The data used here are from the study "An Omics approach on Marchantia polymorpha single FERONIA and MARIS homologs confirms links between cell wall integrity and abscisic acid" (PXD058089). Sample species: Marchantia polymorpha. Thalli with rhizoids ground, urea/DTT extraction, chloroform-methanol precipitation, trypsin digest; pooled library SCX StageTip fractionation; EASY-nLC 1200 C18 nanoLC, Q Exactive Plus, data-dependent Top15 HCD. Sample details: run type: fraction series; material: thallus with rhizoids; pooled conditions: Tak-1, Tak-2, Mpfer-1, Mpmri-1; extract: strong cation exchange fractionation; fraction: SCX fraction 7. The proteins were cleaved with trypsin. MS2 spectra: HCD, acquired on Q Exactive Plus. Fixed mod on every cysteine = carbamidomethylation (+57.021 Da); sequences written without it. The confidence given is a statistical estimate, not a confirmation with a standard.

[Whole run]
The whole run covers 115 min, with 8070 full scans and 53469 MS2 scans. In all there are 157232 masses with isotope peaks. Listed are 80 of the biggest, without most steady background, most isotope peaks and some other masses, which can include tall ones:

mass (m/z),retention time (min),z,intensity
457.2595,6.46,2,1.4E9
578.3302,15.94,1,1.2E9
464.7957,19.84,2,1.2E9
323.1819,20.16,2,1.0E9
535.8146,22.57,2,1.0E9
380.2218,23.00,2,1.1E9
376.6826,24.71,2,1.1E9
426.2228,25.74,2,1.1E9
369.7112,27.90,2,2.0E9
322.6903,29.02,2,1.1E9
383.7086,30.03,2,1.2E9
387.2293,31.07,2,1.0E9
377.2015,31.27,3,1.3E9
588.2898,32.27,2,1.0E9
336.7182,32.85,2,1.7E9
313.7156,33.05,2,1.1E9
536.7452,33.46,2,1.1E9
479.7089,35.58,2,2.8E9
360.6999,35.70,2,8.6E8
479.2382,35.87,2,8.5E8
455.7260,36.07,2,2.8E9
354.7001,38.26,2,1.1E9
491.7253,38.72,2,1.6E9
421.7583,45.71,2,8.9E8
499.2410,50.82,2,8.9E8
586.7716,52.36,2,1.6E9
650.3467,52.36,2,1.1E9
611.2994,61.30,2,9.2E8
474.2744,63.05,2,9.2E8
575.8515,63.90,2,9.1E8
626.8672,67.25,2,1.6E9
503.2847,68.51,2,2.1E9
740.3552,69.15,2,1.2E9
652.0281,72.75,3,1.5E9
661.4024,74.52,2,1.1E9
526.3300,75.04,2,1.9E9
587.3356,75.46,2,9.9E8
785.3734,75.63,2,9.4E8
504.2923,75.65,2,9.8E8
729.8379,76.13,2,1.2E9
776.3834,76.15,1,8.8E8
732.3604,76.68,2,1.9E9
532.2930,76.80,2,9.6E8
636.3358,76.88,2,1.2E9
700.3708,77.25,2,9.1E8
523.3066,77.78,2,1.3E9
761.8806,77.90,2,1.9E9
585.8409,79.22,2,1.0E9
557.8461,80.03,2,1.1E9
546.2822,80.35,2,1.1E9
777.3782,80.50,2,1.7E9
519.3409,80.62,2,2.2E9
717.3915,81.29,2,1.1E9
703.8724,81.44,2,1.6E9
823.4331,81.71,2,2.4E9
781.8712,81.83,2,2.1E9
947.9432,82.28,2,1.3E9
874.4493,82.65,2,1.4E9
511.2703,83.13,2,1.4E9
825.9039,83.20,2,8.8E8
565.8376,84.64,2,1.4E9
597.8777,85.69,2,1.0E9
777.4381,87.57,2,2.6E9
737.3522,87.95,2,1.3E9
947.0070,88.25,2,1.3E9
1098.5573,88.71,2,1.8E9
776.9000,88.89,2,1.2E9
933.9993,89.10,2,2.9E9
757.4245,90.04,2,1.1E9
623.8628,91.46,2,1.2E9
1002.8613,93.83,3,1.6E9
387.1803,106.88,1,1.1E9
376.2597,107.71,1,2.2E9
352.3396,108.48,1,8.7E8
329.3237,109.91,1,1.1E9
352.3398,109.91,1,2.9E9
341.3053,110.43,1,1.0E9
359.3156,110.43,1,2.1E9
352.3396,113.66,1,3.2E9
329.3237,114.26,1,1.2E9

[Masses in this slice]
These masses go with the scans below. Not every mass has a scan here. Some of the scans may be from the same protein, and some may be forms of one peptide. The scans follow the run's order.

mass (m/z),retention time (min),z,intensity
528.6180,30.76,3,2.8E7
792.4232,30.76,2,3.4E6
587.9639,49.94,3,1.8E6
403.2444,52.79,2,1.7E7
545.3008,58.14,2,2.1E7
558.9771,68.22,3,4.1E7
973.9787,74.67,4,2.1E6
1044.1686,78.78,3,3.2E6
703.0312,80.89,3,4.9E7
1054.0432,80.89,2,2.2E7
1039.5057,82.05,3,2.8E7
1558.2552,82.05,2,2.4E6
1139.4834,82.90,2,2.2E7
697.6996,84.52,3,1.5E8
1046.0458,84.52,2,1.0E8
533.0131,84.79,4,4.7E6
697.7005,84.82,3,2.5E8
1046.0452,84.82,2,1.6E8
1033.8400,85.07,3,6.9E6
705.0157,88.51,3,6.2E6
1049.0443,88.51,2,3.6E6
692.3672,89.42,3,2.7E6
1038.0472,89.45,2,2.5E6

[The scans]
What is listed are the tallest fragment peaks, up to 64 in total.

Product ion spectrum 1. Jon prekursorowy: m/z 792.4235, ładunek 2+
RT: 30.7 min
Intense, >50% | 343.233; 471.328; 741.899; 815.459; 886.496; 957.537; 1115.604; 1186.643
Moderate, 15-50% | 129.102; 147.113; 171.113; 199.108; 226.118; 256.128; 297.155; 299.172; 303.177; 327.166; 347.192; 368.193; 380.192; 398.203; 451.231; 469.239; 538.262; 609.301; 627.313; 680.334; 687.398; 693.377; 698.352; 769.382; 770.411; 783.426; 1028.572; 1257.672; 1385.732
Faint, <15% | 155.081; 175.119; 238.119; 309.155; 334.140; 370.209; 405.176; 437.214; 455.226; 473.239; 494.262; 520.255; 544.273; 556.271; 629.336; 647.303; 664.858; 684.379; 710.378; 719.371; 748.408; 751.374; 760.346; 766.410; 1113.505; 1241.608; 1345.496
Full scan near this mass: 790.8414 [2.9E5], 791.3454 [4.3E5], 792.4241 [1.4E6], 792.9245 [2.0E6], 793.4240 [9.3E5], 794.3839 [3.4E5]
Leading candidate: TPGAAASAAAGATDKPVK (0.99)
Peak annotations:
  1115.604 y12
  1186.643 y13
  343.233 y3
  741.899 y17^2
  957.537 y10
  815.459 y8
  886.496 y9
  471.328 y4
  327.166 b4
  1257.672 y14
  398.203 b5
  451.231 b6-H2O
  1028.572 y11
  469.239 b6
  783.426 parent-H2O^2
  380.192 b5-H2O
  129.102 y1-H2O
  171.113 a2
  226.118 int PGA
  368.193 int PGAAA
  256.128 b3
  297.155 int PGAA
  199.108 b2
  609.301 b8-H2O
  147.113 y1
  299.172 a4
  1385.732 y16
  627.313 b8
  769.382 b10
  680.334 b9-H2O
  698.352 b9
  687.398 y6
  538.262 b7-H2O
  693.377 y16^2
  556.271 b7
  1113.505 b14
  309.155 b4-H2O
  1241.608 b15
  370.209 a5
  664.858 y15^2
  751.374 b10-H2O
  719.371 b17^2
  629.336 y14^2
  155.081 int PG
  455.226 int PGAAAS
  238.119 b3-H2O

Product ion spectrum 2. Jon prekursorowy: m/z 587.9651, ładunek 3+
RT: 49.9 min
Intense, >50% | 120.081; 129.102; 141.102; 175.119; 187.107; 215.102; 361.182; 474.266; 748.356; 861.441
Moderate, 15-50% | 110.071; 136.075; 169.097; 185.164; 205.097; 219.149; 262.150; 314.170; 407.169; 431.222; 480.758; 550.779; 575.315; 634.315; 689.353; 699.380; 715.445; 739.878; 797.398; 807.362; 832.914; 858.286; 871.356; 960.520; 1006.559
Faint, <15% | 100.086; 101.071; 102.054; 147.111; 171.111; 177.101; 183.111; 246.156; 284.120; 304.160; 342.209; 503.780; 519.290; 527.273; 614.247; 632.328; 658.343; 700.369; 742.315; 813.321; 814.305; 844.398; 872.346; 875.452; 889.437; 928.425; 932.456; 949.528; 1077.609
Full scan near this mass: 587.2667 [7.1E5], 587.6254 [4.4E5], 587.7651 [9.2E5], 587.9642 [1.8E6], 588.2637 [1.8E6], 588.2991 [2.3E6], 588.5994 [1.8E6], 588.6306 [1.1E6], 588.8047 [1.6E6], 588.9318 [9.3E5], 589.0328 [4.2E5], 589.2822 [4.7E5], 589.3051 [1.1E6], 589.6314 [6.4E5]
Leading candidate: PADGNETAGAYKIAVER (0.99)
Peak annotations:
  175.119 y1
  141.102 a2
  474.266 y4
  169.097 b2
  797.398 y15^2
  136.075 imm(Y)
  832.914 y16^2
  739.878 y14^2
  715.445 y6
  1006.559 y9
  1077.609 y10
  102.054 imm(E)
  304.160 y2
  284.120 b3
  949.528 y8
  503.780 y9^2

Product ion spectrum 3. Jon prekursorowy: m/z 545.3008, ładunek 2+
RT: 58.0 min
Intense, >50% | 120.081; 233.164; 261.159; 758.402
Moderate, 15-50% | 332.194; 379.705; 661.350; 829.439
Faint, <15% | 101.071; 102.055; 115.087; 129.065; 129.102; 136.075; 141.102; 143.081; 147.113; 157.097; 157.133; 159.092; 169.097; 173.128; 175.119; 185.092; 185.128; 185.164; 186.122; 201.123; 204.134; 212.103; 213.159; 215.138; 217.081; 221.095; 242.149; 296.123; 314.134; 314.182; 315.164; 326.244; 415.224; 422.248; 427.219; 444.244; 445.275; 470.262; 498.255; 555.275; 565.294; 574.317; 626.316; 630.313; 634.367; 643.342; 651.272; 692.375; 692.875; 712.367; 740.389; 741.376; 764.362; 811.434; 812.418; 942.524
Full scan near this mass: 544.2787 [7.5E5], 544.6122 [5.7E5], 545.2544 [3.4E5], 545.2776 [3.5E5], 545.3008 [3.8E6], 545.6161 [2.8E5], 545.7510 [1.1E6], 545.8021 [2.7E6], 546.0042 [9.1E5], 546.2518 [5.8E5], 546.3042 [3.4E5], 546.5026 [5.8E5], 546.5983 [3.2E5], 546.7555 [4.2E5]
Leading candidate: FLAPSELQGK (0.99)
Peak annotations:
  233.164 a2
  261.159 b2
  758.402 b7
  120.081 imm(F)
  829.439 y8
  379.705 y7^2
  332.194 b3
  661.350 y6
  415.224 y8^2
  204.134 y2
  445.275 y4
  129.102 y1-H2O
  555.275 int PSELQ
  141.102 int AP-CO
  427.219 int PSEL
  574.317 y5
  314.134 int PSE
  169.097 int AP
  314.182 b3-H2O
  147.113 y1
  157.097 int PS-CO
  315.164 y3-NH3
  157.133 int LA-CO
  185.092 int PS
  811.434 y8-H2O
  942.524 y9
  185.128 int LA
  102.055 imm(E)
  101.071 imm(Q)
  740.389 b7-H2O
  741.376 y7-NH3
  643.342 y6-H2O
  242.149 int LQ
  217.081 int SE
  812.418 y8-NH3
  296.123 int PSE-H2O
  186.122 y2-H2O

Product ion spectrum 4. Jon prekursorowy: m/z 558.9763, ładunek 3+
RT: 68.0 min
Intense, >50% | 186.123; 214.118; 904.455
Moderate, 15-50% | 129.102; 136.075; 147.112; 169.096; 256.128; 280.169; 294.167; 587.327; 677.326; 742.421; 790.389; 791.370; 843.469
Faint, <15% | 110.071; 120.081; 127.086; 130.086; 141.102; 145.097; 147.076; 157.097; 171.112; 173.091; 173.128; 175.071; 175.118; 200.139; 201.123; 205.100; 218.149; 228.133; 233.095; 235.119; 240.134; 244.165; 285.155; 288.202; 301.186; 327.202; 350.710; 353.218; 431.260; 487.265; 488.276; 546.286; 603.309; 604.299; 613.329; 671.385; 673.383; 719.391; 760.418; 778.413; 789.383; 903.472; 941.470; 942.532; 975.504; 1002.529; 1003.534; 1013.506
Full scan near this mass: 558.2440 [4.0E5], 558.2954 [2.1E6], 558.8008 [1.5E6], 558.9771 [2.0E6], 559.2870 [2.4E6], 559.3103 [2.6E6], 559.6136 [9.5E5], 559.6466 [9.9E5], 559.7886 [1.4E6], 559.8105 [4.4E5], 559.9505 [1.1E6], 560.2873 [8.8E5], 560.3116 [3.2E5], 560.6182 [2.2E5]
Leading candidate: (pyro)-QKLPHLAGSSIENVAK (0.99)
Peak annotations:
  129.102 y1-H2O
  587.327 b5
  147.112 y1
  294.167 b5^2
  240.134 b2
  218.149 y2
  975.504 y10
  353.218 b3
  201.123 y2-NH3
  200.139 y2-H2O
  673.383 y6
  1003.534 b10 isotope
  760.418 y7
  130.086 y1-NH3
  1002.529 b10
  613.329 y12^2
  110.071 imm(H)
  431.260 y4
  350.710 b6^2
Probable second peptide in the scan: NVLNMEELR (2+, m/z 559.29): y1 175.118, b2 214.118, y2 288.202, b3 327.202, y4 546.286, y5 677.326, y6 791.370, y7 904.455

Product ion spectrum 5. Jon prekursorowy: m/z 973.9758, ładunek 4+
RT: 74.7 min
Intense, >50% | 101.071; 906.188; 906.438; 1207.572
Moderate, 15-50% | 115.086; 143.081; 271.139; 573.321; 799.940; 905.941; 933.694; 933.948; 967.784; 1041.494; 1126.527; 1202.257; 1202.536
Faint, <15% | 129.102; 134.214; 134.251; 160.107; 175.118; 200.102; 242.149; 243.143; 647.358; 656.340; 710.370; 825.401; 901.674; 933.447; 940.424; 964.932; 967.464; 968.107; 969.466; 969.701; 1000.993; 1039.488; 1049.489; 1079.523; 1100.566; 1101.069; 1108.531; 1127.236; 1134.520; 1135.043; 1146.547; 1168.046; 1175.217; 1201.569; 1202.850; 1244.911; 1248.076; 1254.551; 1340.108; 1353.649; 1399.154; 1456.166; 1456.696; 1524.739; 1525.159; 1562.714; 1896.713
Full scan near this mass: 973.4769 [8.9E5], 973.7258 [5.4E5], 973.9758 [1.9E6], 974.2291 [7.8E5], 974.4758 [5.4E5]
Leading candidate: AAQPSGGSISENAENYDKAHLQVGLVQSVDDHPISEK with an M+2 precursor (0.65) / AAQPSGGSISENAENYDKAHLQ(deam)VGLVQSVDDHPISEK with an M+1 precursor (0.05) / AAQPSGGSISEN(deam)AENYDKAHLQVGLVQSVDDHPISEK with an M+1 precursor (0.05) / AAQPSGGSISENAEN(deam)YDKAHLQVGLVQSVDDHPISEK with an M+1 precursor (0.05)
The extra dalton could be deamidation or an isotope peak.
Peak annotations for the first candidate:
  101.071 imm(Q)
  1207.572 y34^3
  143.081 b2
  271.139 b3
  573.321 y5
  115.086 a2
  1126.527 y10
  1041.494 y28^3
  940.424 y8
  710.370 y6
  1101.069 y20^2 isotope
  1108.531 y10-H2O
  129.102 y1-H2O
  243.143 a3
  1135.043 b22^2
  967.464 b11-H2O
  1000.993 y18^2
  1353.649 y12
  1175.217 y33^3
  1524.739 b30-H2O^2
  825.401 y7
  1127.236 y31^3
  1039.488 y9
  1100.566 y20^2
  969.466 y26^3

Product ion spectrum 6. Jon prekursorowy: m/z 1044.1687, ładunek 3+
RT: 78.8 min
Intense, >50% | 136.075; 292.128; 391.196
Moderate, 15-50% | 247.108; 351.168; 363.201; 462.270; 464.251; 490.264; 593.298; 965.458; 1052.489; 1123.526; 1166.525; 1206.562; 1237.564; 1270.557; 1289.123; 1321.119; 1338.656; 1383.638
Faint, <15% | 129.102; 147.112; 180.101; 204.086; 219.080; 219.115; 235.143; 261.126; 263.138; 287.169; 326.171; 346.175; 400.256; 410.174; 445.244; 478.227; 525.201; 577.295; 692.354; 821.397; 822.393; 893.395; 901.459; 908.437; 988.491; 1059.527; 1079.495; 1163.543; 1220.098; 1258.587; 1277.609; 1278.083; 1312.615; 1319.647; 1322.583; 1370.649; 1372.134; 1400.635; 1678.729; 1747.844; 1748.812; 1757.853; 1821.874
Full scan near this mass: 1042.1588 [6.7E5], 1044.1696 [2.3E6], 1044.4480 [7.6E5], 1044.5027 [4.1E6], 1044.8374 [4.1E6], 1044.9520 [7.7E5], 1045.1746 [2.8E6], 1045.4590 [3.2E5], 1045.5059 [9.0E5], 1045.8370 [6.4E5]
Leading candidate: GAYVVSDNSSSNKPDLIIM(ox)ASGSEVEIGM(ox)K (0.99)
Peak annotations:
  292.128 b3
  391.196 b4
  136.075 imm(Y)
  351.168 y3
  1321.119 y25^2
  363.201 a4
  1052.489 y10
  1123.526 y11
  1270.557 y12
  490.264 b5
  965.458 y9
  1289.123 y25-CH4SO^2
  464.251 y4
  1383.638 y13
  1206.562 y12-CH4SO
  462.270 a5
  593.298 y5
  1338.656 y26-CH4SO^2
  1370.649 y26^2
  129.102 y1-H2O
  235.143 int YV-CO
  988.491 y10-CH4SO
  1059.527 y11-CH4SO
  1319.647 y13-CH4SO
  901.459 y9-CH4SO
  147.112 y1
  1277.609 y24^2
  263.138 int YV
  908.437 y8
  261.126 int IM(ox)
  287.169 y3-CH4SO
  326.171 int PDL
  445.244 int IIM(ox)A
  219.080 int M(ox)A
  1821.874 y17
  400.256 y4-CH4SO
  1747.844 b17
  577.295 b6
  822.393 y7 isotope
  893.395 b9
  821.397 y7

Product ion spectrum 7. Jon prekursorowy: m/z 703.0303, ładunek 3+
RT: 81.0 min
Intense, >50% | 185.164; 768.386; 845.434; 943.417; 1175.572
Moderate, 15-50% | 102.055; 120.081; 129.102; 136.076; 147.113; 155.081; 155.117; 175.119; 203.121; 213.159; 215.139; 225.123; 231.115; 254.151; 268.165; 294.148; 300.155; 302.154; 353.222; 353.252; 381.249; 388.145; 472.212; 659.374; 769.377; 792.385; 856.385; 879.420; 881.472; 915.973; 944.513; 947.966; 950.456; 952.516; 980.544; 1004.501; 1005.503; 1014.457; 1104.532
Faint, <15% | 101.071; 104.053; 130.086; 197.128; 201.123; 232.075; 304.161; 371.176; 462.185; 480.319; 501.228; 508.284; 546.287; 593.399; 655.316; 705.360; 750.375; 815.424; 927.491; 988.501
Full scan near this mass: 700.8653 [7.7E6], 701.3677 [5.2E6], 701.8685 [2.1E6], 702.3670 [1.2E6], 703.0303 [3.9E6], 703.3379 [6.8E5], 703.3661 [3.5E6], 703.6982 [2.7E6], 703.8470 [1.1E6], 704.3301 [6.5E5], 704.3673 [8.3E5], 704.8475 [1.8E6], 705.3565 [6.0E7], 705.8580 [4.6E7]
Leading candidate: VLPGLIGGSADLASSNM(ox)TLM(ox)K (0.99)
Peak annotations:
  185.164 a2
  943.417 y8
  268.165 int LPG
  213.159 b2
  129.102 y1-H2O
  381.249 int LPGL
  879.420 y8-CH4SO
  294.148 y2
  1014.457 y9
  147.113 y1
  856.385 y7
  300.155 int ADL
  947.966 y19^2
  1004.501 y20^2
  950.456 y9-CH4SO
  980.544 b11
  472.212 y8^2
  792.385 y7-CH4SO
  480.319 b5
  508.284 y4
  655.316 y5
  130.086 y1-NH3
  705.360 y6-CH4SO
  593.399 b6
  104.053 imm(M)

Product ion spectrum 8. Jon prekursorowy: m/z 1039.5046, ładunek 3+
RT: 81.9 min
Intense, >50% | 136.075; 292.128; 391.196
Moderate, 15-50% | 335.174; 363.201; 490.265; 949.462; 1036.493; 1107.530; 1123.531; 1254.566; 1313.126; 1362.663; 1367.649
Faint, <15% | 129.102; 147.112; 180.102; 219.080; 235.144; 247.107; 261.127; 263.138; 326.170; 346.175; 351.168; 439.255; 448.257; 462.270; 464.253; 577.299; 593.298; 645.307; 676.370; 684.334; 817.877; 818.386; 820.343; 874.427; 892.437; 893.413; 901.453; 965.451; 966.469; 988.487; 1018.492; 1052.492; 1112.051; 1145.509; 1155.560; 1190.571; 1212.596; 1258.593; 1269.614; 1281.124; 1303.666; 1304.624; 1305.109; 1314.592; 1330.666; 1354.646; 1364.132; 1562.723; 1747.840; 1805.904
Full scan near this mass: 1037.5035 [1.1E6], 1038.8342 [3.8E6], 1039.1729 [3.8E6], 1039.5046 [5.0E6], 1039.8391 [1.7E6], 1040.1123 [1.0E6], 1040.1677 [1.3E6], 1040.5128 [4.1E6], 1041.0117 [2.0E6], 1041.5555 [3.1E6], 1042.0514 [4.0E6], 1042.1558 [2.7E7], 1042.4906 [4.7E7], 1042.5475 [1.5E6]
Leading candidate: GAYVVSDNSSSNKPDLIIM(ox)ASGSEVEIGMK with an M+2 precursor (0.99)
Peak annotations:
  292.128 b3
  391.196 b4
  136.075 imm(Y)
  363.201 a4
  1254.566 y12
  1036.493 y10
  1107.530 y11
  490.265 b5
  335.174 y3
  949.462 y9
  1313.126 y25^2
  1367.649 y13
  1362.663 y26^2
  462.270 a5
  577.299 b6
  448.257 y4
  1304.624 y25-NH3^2
  235.144 int YV-CO
  1190.571 y12-CH4SO
  147.112 y1
  129.102 y1-H2O
  326.170 int PDL
  1281.124 y25-CH4SO^2
  263.138 int YV
  1747.840 b17
  874.427 b17^2
  439.255 int PDLI
  261.127 y2-NH3
  1155.560 b23^2
  684.334 y13^2
  1805.904 y17
  1269.614 b25^2
  892.437 y8
  676.370 y6
  817.877 b16^2
  893.413 b9
  219.080 int M(ox)A
  1018.492 y10-H2O

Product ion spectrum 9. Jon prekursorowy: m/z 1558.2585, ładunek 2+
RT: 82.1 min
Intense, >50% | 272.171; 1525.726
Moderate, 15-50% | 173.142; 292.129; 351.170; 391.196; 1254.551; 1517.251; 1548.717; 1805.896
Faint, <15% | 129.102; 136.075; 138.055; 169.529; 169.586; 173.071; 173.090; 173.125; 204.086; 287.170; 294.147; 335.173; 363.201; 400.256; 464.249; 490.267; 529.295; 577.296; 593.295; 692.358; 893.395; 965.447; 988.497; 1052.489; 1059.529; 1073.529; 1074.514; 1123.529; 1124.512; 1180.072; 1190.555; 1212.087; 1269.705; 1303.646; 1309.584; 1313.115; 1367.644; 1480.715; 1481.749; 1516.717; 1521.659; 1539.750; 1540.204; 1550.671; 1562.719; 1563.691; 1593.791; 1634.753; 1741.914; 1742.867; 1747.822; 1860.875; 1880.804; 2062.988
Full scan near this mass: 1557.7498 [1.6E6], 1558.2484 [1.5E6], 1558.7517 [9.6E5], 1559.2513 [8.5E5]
Leading candidate: GAYVVSDNSSSNKPDLIIMASGSEVEIGM(ox)K with an M+1 precursor (0.99)
Peak annotations:
  351.170 y3
  391.196 b4
  1805.896 y17
  1548.717 parent-H2O^2
  1254.551 y12
  292.129 b3
  1212.087 b24^2
  1367.644 y13
  464.249 y4
  593.295 y5
  1123.529 y11
  1052.489 y10
  1521.659 b15
  287.170 y3-CH4SO
  1747.822 b17
  1309.584 b13
  1593.791 y15
  490.267 b5
  1313.115 y25^2
  136.075 imm(Y)
  893.395 b9
  692.358 y6
  1480.715 y14
  965.447 y9
  529.295 y5-CH4SO
  577.296 b6
  400.256 y4-CH4SO
  1059.529 y20-NH3^2
  363.201 a4
  1303.646 y13-CH4SO
  1634.753 b16
  294.147 y2
  2062.988 b20
  129.102 y1-H2O

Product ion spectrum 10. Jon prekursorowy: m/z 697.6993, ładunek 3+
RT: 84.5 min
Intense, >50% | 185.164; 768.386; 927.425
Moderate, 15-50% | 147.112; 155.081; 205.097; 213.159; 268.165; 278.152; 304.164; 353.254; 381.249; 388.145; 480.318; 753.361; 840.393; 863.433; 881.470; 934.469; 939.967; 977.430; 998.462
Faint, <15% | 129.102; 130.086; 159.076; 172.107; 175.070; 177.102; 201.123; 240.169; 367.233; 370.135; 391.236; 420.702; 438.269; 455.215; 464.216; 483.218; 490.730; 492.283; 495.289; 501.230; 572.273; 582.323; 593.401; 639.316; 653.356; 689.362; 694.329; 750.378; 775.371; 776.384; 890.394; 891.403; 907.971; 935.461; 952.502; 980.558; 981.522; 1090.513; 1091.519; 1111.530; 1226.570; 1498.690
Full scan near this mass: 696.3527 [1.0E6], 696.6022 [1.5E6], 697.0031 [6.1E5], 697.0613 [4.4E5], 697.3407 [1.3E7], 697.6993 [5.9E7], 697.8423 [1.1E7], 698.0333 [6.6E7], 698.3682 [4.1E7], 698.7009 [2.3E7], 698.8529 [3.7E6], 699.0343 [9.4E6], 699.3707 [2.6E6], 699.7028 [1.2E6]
Compared with scan 7, this peptide measures about 15.99 Da lighter. The peaks in common include that scan's b2, b5, b6 and y1. Moved by the same mass: scan 7's y2 to 278.152, y4 to 492.283, y5 to 639.316, y7 to 840.393, y8 to 927.425.
Leading candidate: VLPGLIGGSADLASSNM(ox)TLMK (0.99)
Peak annotations:
  927.425 y8
  185.164 a2
  268.165 int LPG
  998.462 y9
  381.249 int LPGL
  213.159 b2
  840.393 y7
  147.112 y1
  863.433 y8-CH4SO
  278.152 y2
  753.361 y6
  155.081 int PG
  934.469 y9-CH4SO
  480.318 b5
  939.967 y19^2
  593.401 b6
  492.283 y4
  130.086 y1-NH3
  464.216 y8^2
  129.102 y1-H2O
  639.316 y5
  391.236 y3
  420.702 y7^2
  907.971 y19-CH4SO^2
  689.362 y6-CH4SO
  455.215 y8-H2O^2
  1498.690 y15
  159.076 int SA
  490.730 y9-H2O^2
  1226.570 y11
  438.269 int PGLIG
  175.070 int SS
  495.289 int PGLIGG
  367.233 b4
Probable second peptide in the scan: GFVISDWEGIDR (2+, m/z 697.34): b2 205.097, b3 304.164, y6 775.371, y7 890.394, y8 977.430, y9 1090.513

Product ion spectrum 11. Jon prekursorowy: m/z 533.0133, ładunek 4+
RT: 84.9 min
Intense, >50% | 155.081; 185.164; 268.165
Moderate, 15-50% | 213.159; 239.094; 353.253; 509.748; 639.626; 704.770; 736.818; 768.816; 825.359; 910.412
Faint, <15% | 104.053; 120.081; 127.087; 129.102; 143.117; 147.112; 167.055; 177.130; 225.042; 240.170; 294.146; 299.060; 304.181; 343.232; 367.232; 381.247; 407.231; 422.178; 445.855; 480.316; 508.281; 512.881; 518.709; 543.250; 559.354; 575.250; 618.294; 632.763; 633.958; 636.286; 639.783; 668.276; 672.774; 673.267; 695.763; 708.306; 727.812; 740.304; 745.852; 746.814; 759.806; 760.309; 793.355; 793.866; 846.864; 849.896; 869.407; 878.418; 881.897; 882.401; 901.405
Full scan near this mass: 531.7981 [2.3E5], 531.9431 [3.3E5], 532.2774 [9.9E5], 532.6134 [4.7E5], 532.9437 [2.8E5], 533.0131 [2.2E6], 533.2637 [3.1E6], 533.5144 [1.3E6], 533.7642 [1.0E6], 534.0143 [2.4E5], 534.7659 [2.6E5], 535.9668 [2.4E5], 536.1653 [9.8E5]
Leading candidate: no peptide assigned

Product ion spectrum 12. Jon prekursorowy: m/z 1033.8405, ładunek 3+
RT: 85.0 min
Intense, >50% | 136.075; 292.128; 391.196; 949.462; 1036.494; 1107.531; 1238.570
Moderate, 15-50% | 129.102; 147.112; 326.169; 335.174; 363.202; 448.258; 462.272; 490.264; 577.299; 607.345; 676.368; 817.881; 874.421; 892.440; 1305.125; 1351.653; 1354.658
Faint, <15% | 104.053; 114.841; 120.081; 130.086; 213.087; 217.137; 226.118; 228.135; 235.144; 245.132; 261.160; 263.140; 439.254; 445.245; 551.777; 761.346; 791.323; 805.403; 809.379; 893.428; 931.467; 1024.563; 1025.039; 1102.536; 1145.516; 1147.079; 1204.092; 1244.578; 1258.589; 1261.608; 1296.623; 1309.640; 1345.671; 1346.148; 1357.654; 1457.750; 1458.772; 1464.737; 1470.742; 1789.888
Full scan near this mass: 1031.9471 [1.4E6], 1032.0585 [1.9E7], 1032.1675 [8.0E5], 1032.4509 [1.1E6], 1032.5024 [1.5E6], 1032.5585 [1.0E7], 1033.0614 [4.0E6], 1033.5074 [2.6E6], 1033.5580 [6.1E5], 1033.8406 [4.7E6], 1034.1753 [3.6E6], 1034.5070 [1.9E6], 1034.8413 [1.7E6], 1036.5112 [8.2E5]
Leading candidate: GAYVVSDNSSSNKPDLIIMASGSEVEIGMK with an M+1 precursor (0.99)
Peak annotations:
  292.128 b3
  391.196 b4
  1036.494 y10
  136.075 imm(Y)
  1107.531 y11
  1238.570 y12
  949.462 y9
  335.174 y3
  490.264 b5
  1305.125 y25^2
  1351.653 y13
  363.202 a4
  577.299 b6
  448.258 y4
  1354.658 y26^2
  129.102 y1-H2O
  892.440 y8
  147.112 y1
  462.272 a5
  326.169 int PDL
  676.368 y6
  817.881 b16^2
  874.421 b17^2
  439.254 int PDLI
  235.144 int YV-CO
  130.086 y1-NH3
  805.403 y7
  217.137 int IM-CO
  213.087 int PD
  1789.888 y17
  1346.148 y26-NH3^2
  1261.608 b25^2
  263.140 int YV
  761.346 b15^2
  1464.737 y14
  104.053 imm(M)
  245.132 int IM
  1147.079 y22^2
  1204.092 y23^2

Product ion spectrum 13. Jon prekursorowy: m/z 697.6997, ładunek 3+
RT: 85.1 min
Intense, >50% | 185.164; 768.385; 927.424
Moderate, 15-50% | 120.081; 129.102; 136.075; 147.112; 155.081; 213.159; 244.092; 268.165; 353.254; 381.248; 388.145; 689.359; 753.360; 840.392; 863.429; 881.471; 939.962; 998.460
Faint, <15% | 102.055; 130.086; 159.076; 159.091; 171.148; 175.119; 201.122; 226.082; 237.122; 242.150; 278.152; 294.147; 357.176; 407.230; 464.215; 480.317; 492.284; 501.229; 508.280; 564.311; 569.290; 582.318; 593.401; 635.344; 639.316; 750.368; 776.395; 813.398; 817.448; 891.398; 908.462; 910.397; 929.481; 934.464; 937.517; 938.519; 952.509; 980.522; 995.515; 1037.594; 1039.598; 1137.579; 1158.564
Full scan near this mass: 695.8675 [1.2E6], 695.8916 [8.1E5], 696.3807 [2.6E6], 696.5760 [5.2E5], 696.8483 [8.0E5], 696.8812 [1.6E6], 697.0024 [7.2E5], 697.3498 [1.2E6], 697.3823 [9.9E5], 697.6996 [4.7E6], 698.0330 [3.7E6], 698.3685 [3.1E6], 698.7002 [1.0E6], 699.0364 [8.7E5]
Same precursor as scan 10. A modification may sit on another residue here, which would move the fragments between the two sites. Recurring here: scan 10's y1, y5, y6, y7, y8, y8^2, y9 and y19^2.
Leading candidate: VLPGLIGGSADLASSNMTLM(ox)K (0.90) / VLPGLIGGSADLASSNM(ox)TLMK (0.05)
Same sequence; the site is what is uncertain.
Peak annotations for the first candidate:
  185.164 a2
  927.424 y8
  268.165 int LPG
  998.460 y9
  381.248 int LPGL
  213.159 b2
  863.429 y8-CH4SO
  840.392 y7
  147.112 y1
  129.102 y1-H2O
  753.360 y6
  689.359 y6-CH4SO
  939.962 y19^2
  294.147 y2
  480.317 b5
  934.464 y9-CH4SO
  508.280 y4
  776.395 y7-CH4SO
  639.316 y5
  130.086 y1-NH3
  593.401 b6
  407.230 y3
  910.397 y8-NH3
  464.215 y8^2

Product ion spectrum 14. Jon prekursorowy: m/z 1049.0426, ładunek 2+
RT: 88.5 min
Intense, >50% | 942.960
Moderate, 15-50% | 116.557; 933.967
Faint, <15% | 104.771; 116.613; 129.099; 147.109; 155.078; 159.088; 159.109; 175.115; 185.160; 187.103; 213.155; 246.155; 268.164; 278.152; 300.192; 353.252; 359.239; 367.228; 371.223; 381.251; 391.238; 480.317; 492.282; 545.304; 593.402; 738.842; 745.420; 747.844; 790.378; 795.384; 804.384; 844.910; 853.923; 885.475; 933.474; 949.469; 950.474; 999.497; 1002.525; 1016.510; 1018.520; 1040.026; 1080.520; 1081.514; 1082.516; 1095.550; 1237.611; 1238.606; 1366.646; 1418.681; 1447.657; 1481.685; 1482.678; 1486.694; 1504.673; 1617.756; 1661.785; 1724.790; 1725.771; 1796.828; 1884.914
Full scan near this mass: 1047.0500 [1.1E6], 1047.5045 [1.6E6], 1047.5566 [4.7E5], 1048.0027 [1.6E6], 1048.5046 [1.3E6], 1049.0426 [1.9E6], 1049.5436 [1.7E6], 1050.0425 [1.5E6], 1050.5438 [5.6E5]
Compared with scan 13, this peptide measures about 5.99 Da heavier. Shared peaks include that scan's b5 and b6. Moved by the same mass, divided by the ion's charge: scan 13's y19^2 to 942.960.
Leading candidate: VLPGLIGGSADLASSNMTLMK with a sodium ion in place of a proton (+21.982 Da) (unlocalised) (0.90)
Peak annotations:
  942.960 y19^2
  1504.673 y15
  268.164 int LPG
  1040.026 parent-H2O^2
  278.152 y2
  381.251 int LPGL
  480.317 b5
  1617.756 y16
  391.238 y3
  1002.525 b11
  593.402 b6
  999.497 y20^2
  1447.657 y14
  1095.550 y10
  1884.914 y19
  492.282 y4

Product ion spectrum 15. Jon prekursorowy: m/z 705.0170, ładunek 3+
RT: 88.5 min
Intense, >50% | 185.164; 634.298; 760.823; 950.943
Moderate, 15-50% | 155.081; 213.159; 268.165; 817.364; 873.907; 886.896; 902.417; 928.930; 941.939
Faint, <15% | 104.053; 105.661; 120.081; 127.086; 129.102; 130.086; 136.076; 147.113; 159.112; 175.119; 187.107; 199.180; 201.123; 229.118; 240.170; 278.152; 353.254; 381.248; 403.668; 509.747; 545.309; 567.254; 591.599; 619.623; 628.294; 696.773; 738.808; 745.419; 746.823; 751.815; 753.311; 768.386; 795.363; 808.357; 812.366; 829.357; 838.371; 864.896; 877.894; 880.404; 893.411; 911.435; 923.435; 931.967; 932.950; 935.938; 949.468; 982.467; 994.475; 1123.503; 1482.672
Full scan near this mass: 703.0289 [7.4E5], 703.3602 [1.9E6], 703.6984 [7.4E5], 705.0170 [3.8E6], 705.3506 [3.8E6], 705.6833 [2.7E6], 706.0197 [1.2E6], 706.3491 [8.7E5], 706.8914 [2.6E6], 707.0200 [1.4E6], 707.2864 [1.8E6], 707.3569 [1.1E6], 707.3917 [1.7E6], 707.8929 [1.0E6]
Leading candidate: VLPGLIGGSADLASSNMTLMK + a calcium ion in place of two protons (+37.947 Da) (site open) (0.40)
Peak annotations:
  634.298 y19^3
  950.943 y19^2
  185.164 a2
  760.823 y15^2
  902.417 y18^2
  268.165 int LPG
  817.364 y16^2
  155.081 int PG
  213.159 b2
  941.939 y19-H2O^2
  873.907 y17^2
  381.248 int LPGL
  147.113 y1
  808.357 y16-H2O^2
  129.102 y1-H2O
  751.815 y15-H2O^2
  911.435 y8
  130.086 y1-NH3
  104.053 imm(M)
  278.152 y2
  127.086 int PG-CO
  982.467 y9
  864.896 y17-H2O^2

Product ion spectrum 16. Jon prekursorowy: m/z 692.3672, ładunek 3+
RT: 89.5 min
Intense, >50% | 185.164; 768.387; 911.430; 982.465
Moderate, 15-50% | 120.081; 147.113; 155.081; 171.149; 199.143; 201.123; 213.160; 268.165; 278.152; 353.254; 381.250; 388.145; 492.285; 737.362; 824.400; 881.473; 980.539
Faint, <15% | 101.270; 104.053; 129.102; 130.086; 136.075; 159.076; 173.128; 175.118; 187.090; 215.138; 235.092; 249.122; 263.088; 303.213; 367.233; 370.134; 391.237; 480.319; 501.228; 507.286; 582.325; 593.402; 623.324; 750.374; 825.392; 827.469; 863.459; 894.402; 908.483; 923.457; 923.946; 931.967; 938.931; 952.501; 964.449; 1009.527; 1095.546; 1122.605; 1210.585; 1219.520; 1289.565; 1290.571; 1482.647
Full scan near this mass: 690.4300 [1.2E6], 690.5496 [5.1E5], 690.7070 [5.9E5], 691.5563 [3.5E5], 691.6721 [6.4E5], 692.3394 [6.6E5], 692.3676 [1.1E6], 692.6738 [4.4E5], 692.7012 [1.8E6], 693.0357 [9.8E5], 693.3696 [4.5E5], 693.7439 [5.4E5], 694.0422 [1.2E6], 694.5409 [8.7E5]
Against scan 10, this peptide measures about 16.00 Da lighter. Recurring here: scan 10's b2, b4, b5, b6, y1, y2, y3 and y4. Shifted by that mass: that scan's y5 to 623.324, y6 to 737.362, y7 to 824.400, y8 to 911.430, y9 to 982.465.
Leading candidate: VLPGLIGGSADLASSNMTLMK (0.99)
Peak annotations:
  911.430 y8
  185.164 a2
  982.465 y9
  268.165 int LPG
  824.400 y7
  381.250 int LPGL
  213.160 b2
  147.113 y1
  737.362 y6
  278.152 y2
  155.081 int PG
  492.285 y4
  980.539 b11
  623.324 y5
  480.319 b5
  931.967 y19^2
  129.102 y1-H2O
  593.402 b6
  964.449 y9-H2O
  130.086 y1-NH3
  104.053 imm(M)
  391.237 y3
  923.457 y19-NH3^2
  159.076 int SA
  894.402 y8-NH3
  367.233 b4
  1210.585 y11
  1095.546 y10
  215.138 int TL

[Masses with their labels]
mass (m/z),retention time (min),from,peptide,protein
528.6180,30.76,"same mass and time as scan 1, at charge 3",TPGAAASAAAGATDKPVK,tRNA-binding domain-containing protein (A0A176W0T3)
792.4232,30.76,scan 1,TPGAAASAAAGATDKPVK,tRNA-binding domain-containing protein (A0A176W0T3)
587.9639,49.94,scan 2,PADGNETAGAYKIAVER,transketolase (A0A176VV86)
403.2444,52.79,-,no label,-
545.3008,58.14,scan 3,FLAPSELQGK,tRNA-binding domain-containing protein (A0A176W0T3)
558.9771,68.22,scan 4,(pyro)-QKLPHLAGSSIENVAK,transketolase (A0A176VV86)
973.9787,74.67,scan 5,AAQPSGGSISENAENYDKAHLQVGLVQSVDDHPISEK with an M+2 precursor (uncertain),tRNA-binding domain-containing protein (A0A176W0T3)
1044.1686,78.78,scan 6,GAYVVSDNSSSNKPDLIIM(ox)ASGSEVEIGM(ox)K,transketolase (A0A176VV86)
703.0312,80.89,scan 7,VLPGLIGGSADLASSNM(ox)TLM(ox)K,transketolase (A0A176VV86)
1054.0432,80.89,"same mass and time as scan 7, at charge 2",VLPGLIGGSADLASSNM(ox)TLM(ox)K,transketolase (A0A176VV86)
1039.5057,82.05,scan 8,GAYVVSDNSSSNKPDLIIM(ox)ASGSEVEIGMK with an M+2 precursor,transketolase (A0A176VV86)
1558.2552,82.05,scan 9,GAYVVSDNSSSNKPDLIIMASGSEVEIGM(ox)K with an M+1 precursor,transketolase (A0A176VV86)
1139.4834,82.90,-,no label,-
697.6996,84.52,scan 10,VLPGLIGGSADLASSNM(ox)TLMK,transketolase (A0A176VV86)
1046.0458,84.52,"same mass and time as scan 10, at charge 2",VLPGLIGGSADLASSNM(ox)TLMK,transketolase (A0A176VV86)
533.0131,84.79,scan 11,no label,-
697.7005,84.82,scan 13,VLPGLIGGSADLASSNMTLM(ox)K (site uncertain),transketolase (A0A176VV86)
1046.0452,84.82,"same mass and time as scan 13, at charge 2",VLPGLIGGSADLASSNMTLM(ox)K (site uncertain),transketolase (A0A176VV86)
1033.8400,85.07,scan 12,GAYVVSDNSSSNKPDLIIMASGSEVEIGMK with an M+1 precursor,transketolase (A0A176VV86)
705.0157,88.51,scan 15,VLPGLIGGSADLASSNMTLMK + a calcium ion in place of two protons (+37.947 Da) (site open) (only a guess),"transketolase (A0A176VV86), if the peptide is right"
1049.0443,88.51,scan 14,VLPGLIGGSADLASSNMTLMK + a sodium ion in place of a proton (+21.982 Da) (site open),transketolase (A0A176VV86)
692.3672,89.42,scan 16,VLPGLIGGSADLASSNMTLMK,transketolase (A0A176VV86)
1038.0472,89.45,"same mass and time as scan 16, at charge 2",VLPGLIGGSADLASSNMTLMK,transketolase (A0A176VV86)

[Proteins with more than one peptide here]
- Scans 1, 3 and 5: 3 peptides of tRNA-binding domain-containing protein (AXG93_4118s1150, A0A176W0T3). These scans cover residues 116-170 and 193-202 of its 312 residues.
- Scans 2, 4, 6, 7, 8, 9, 10, 12, 13, 14 and 16: 4 peptides of transketolase (AXG93_3340s1130, A0A176VV86). These scans cover residues 583-603, 707-723 and 735-780 of its 877 residues. Scan 15 may belong here too.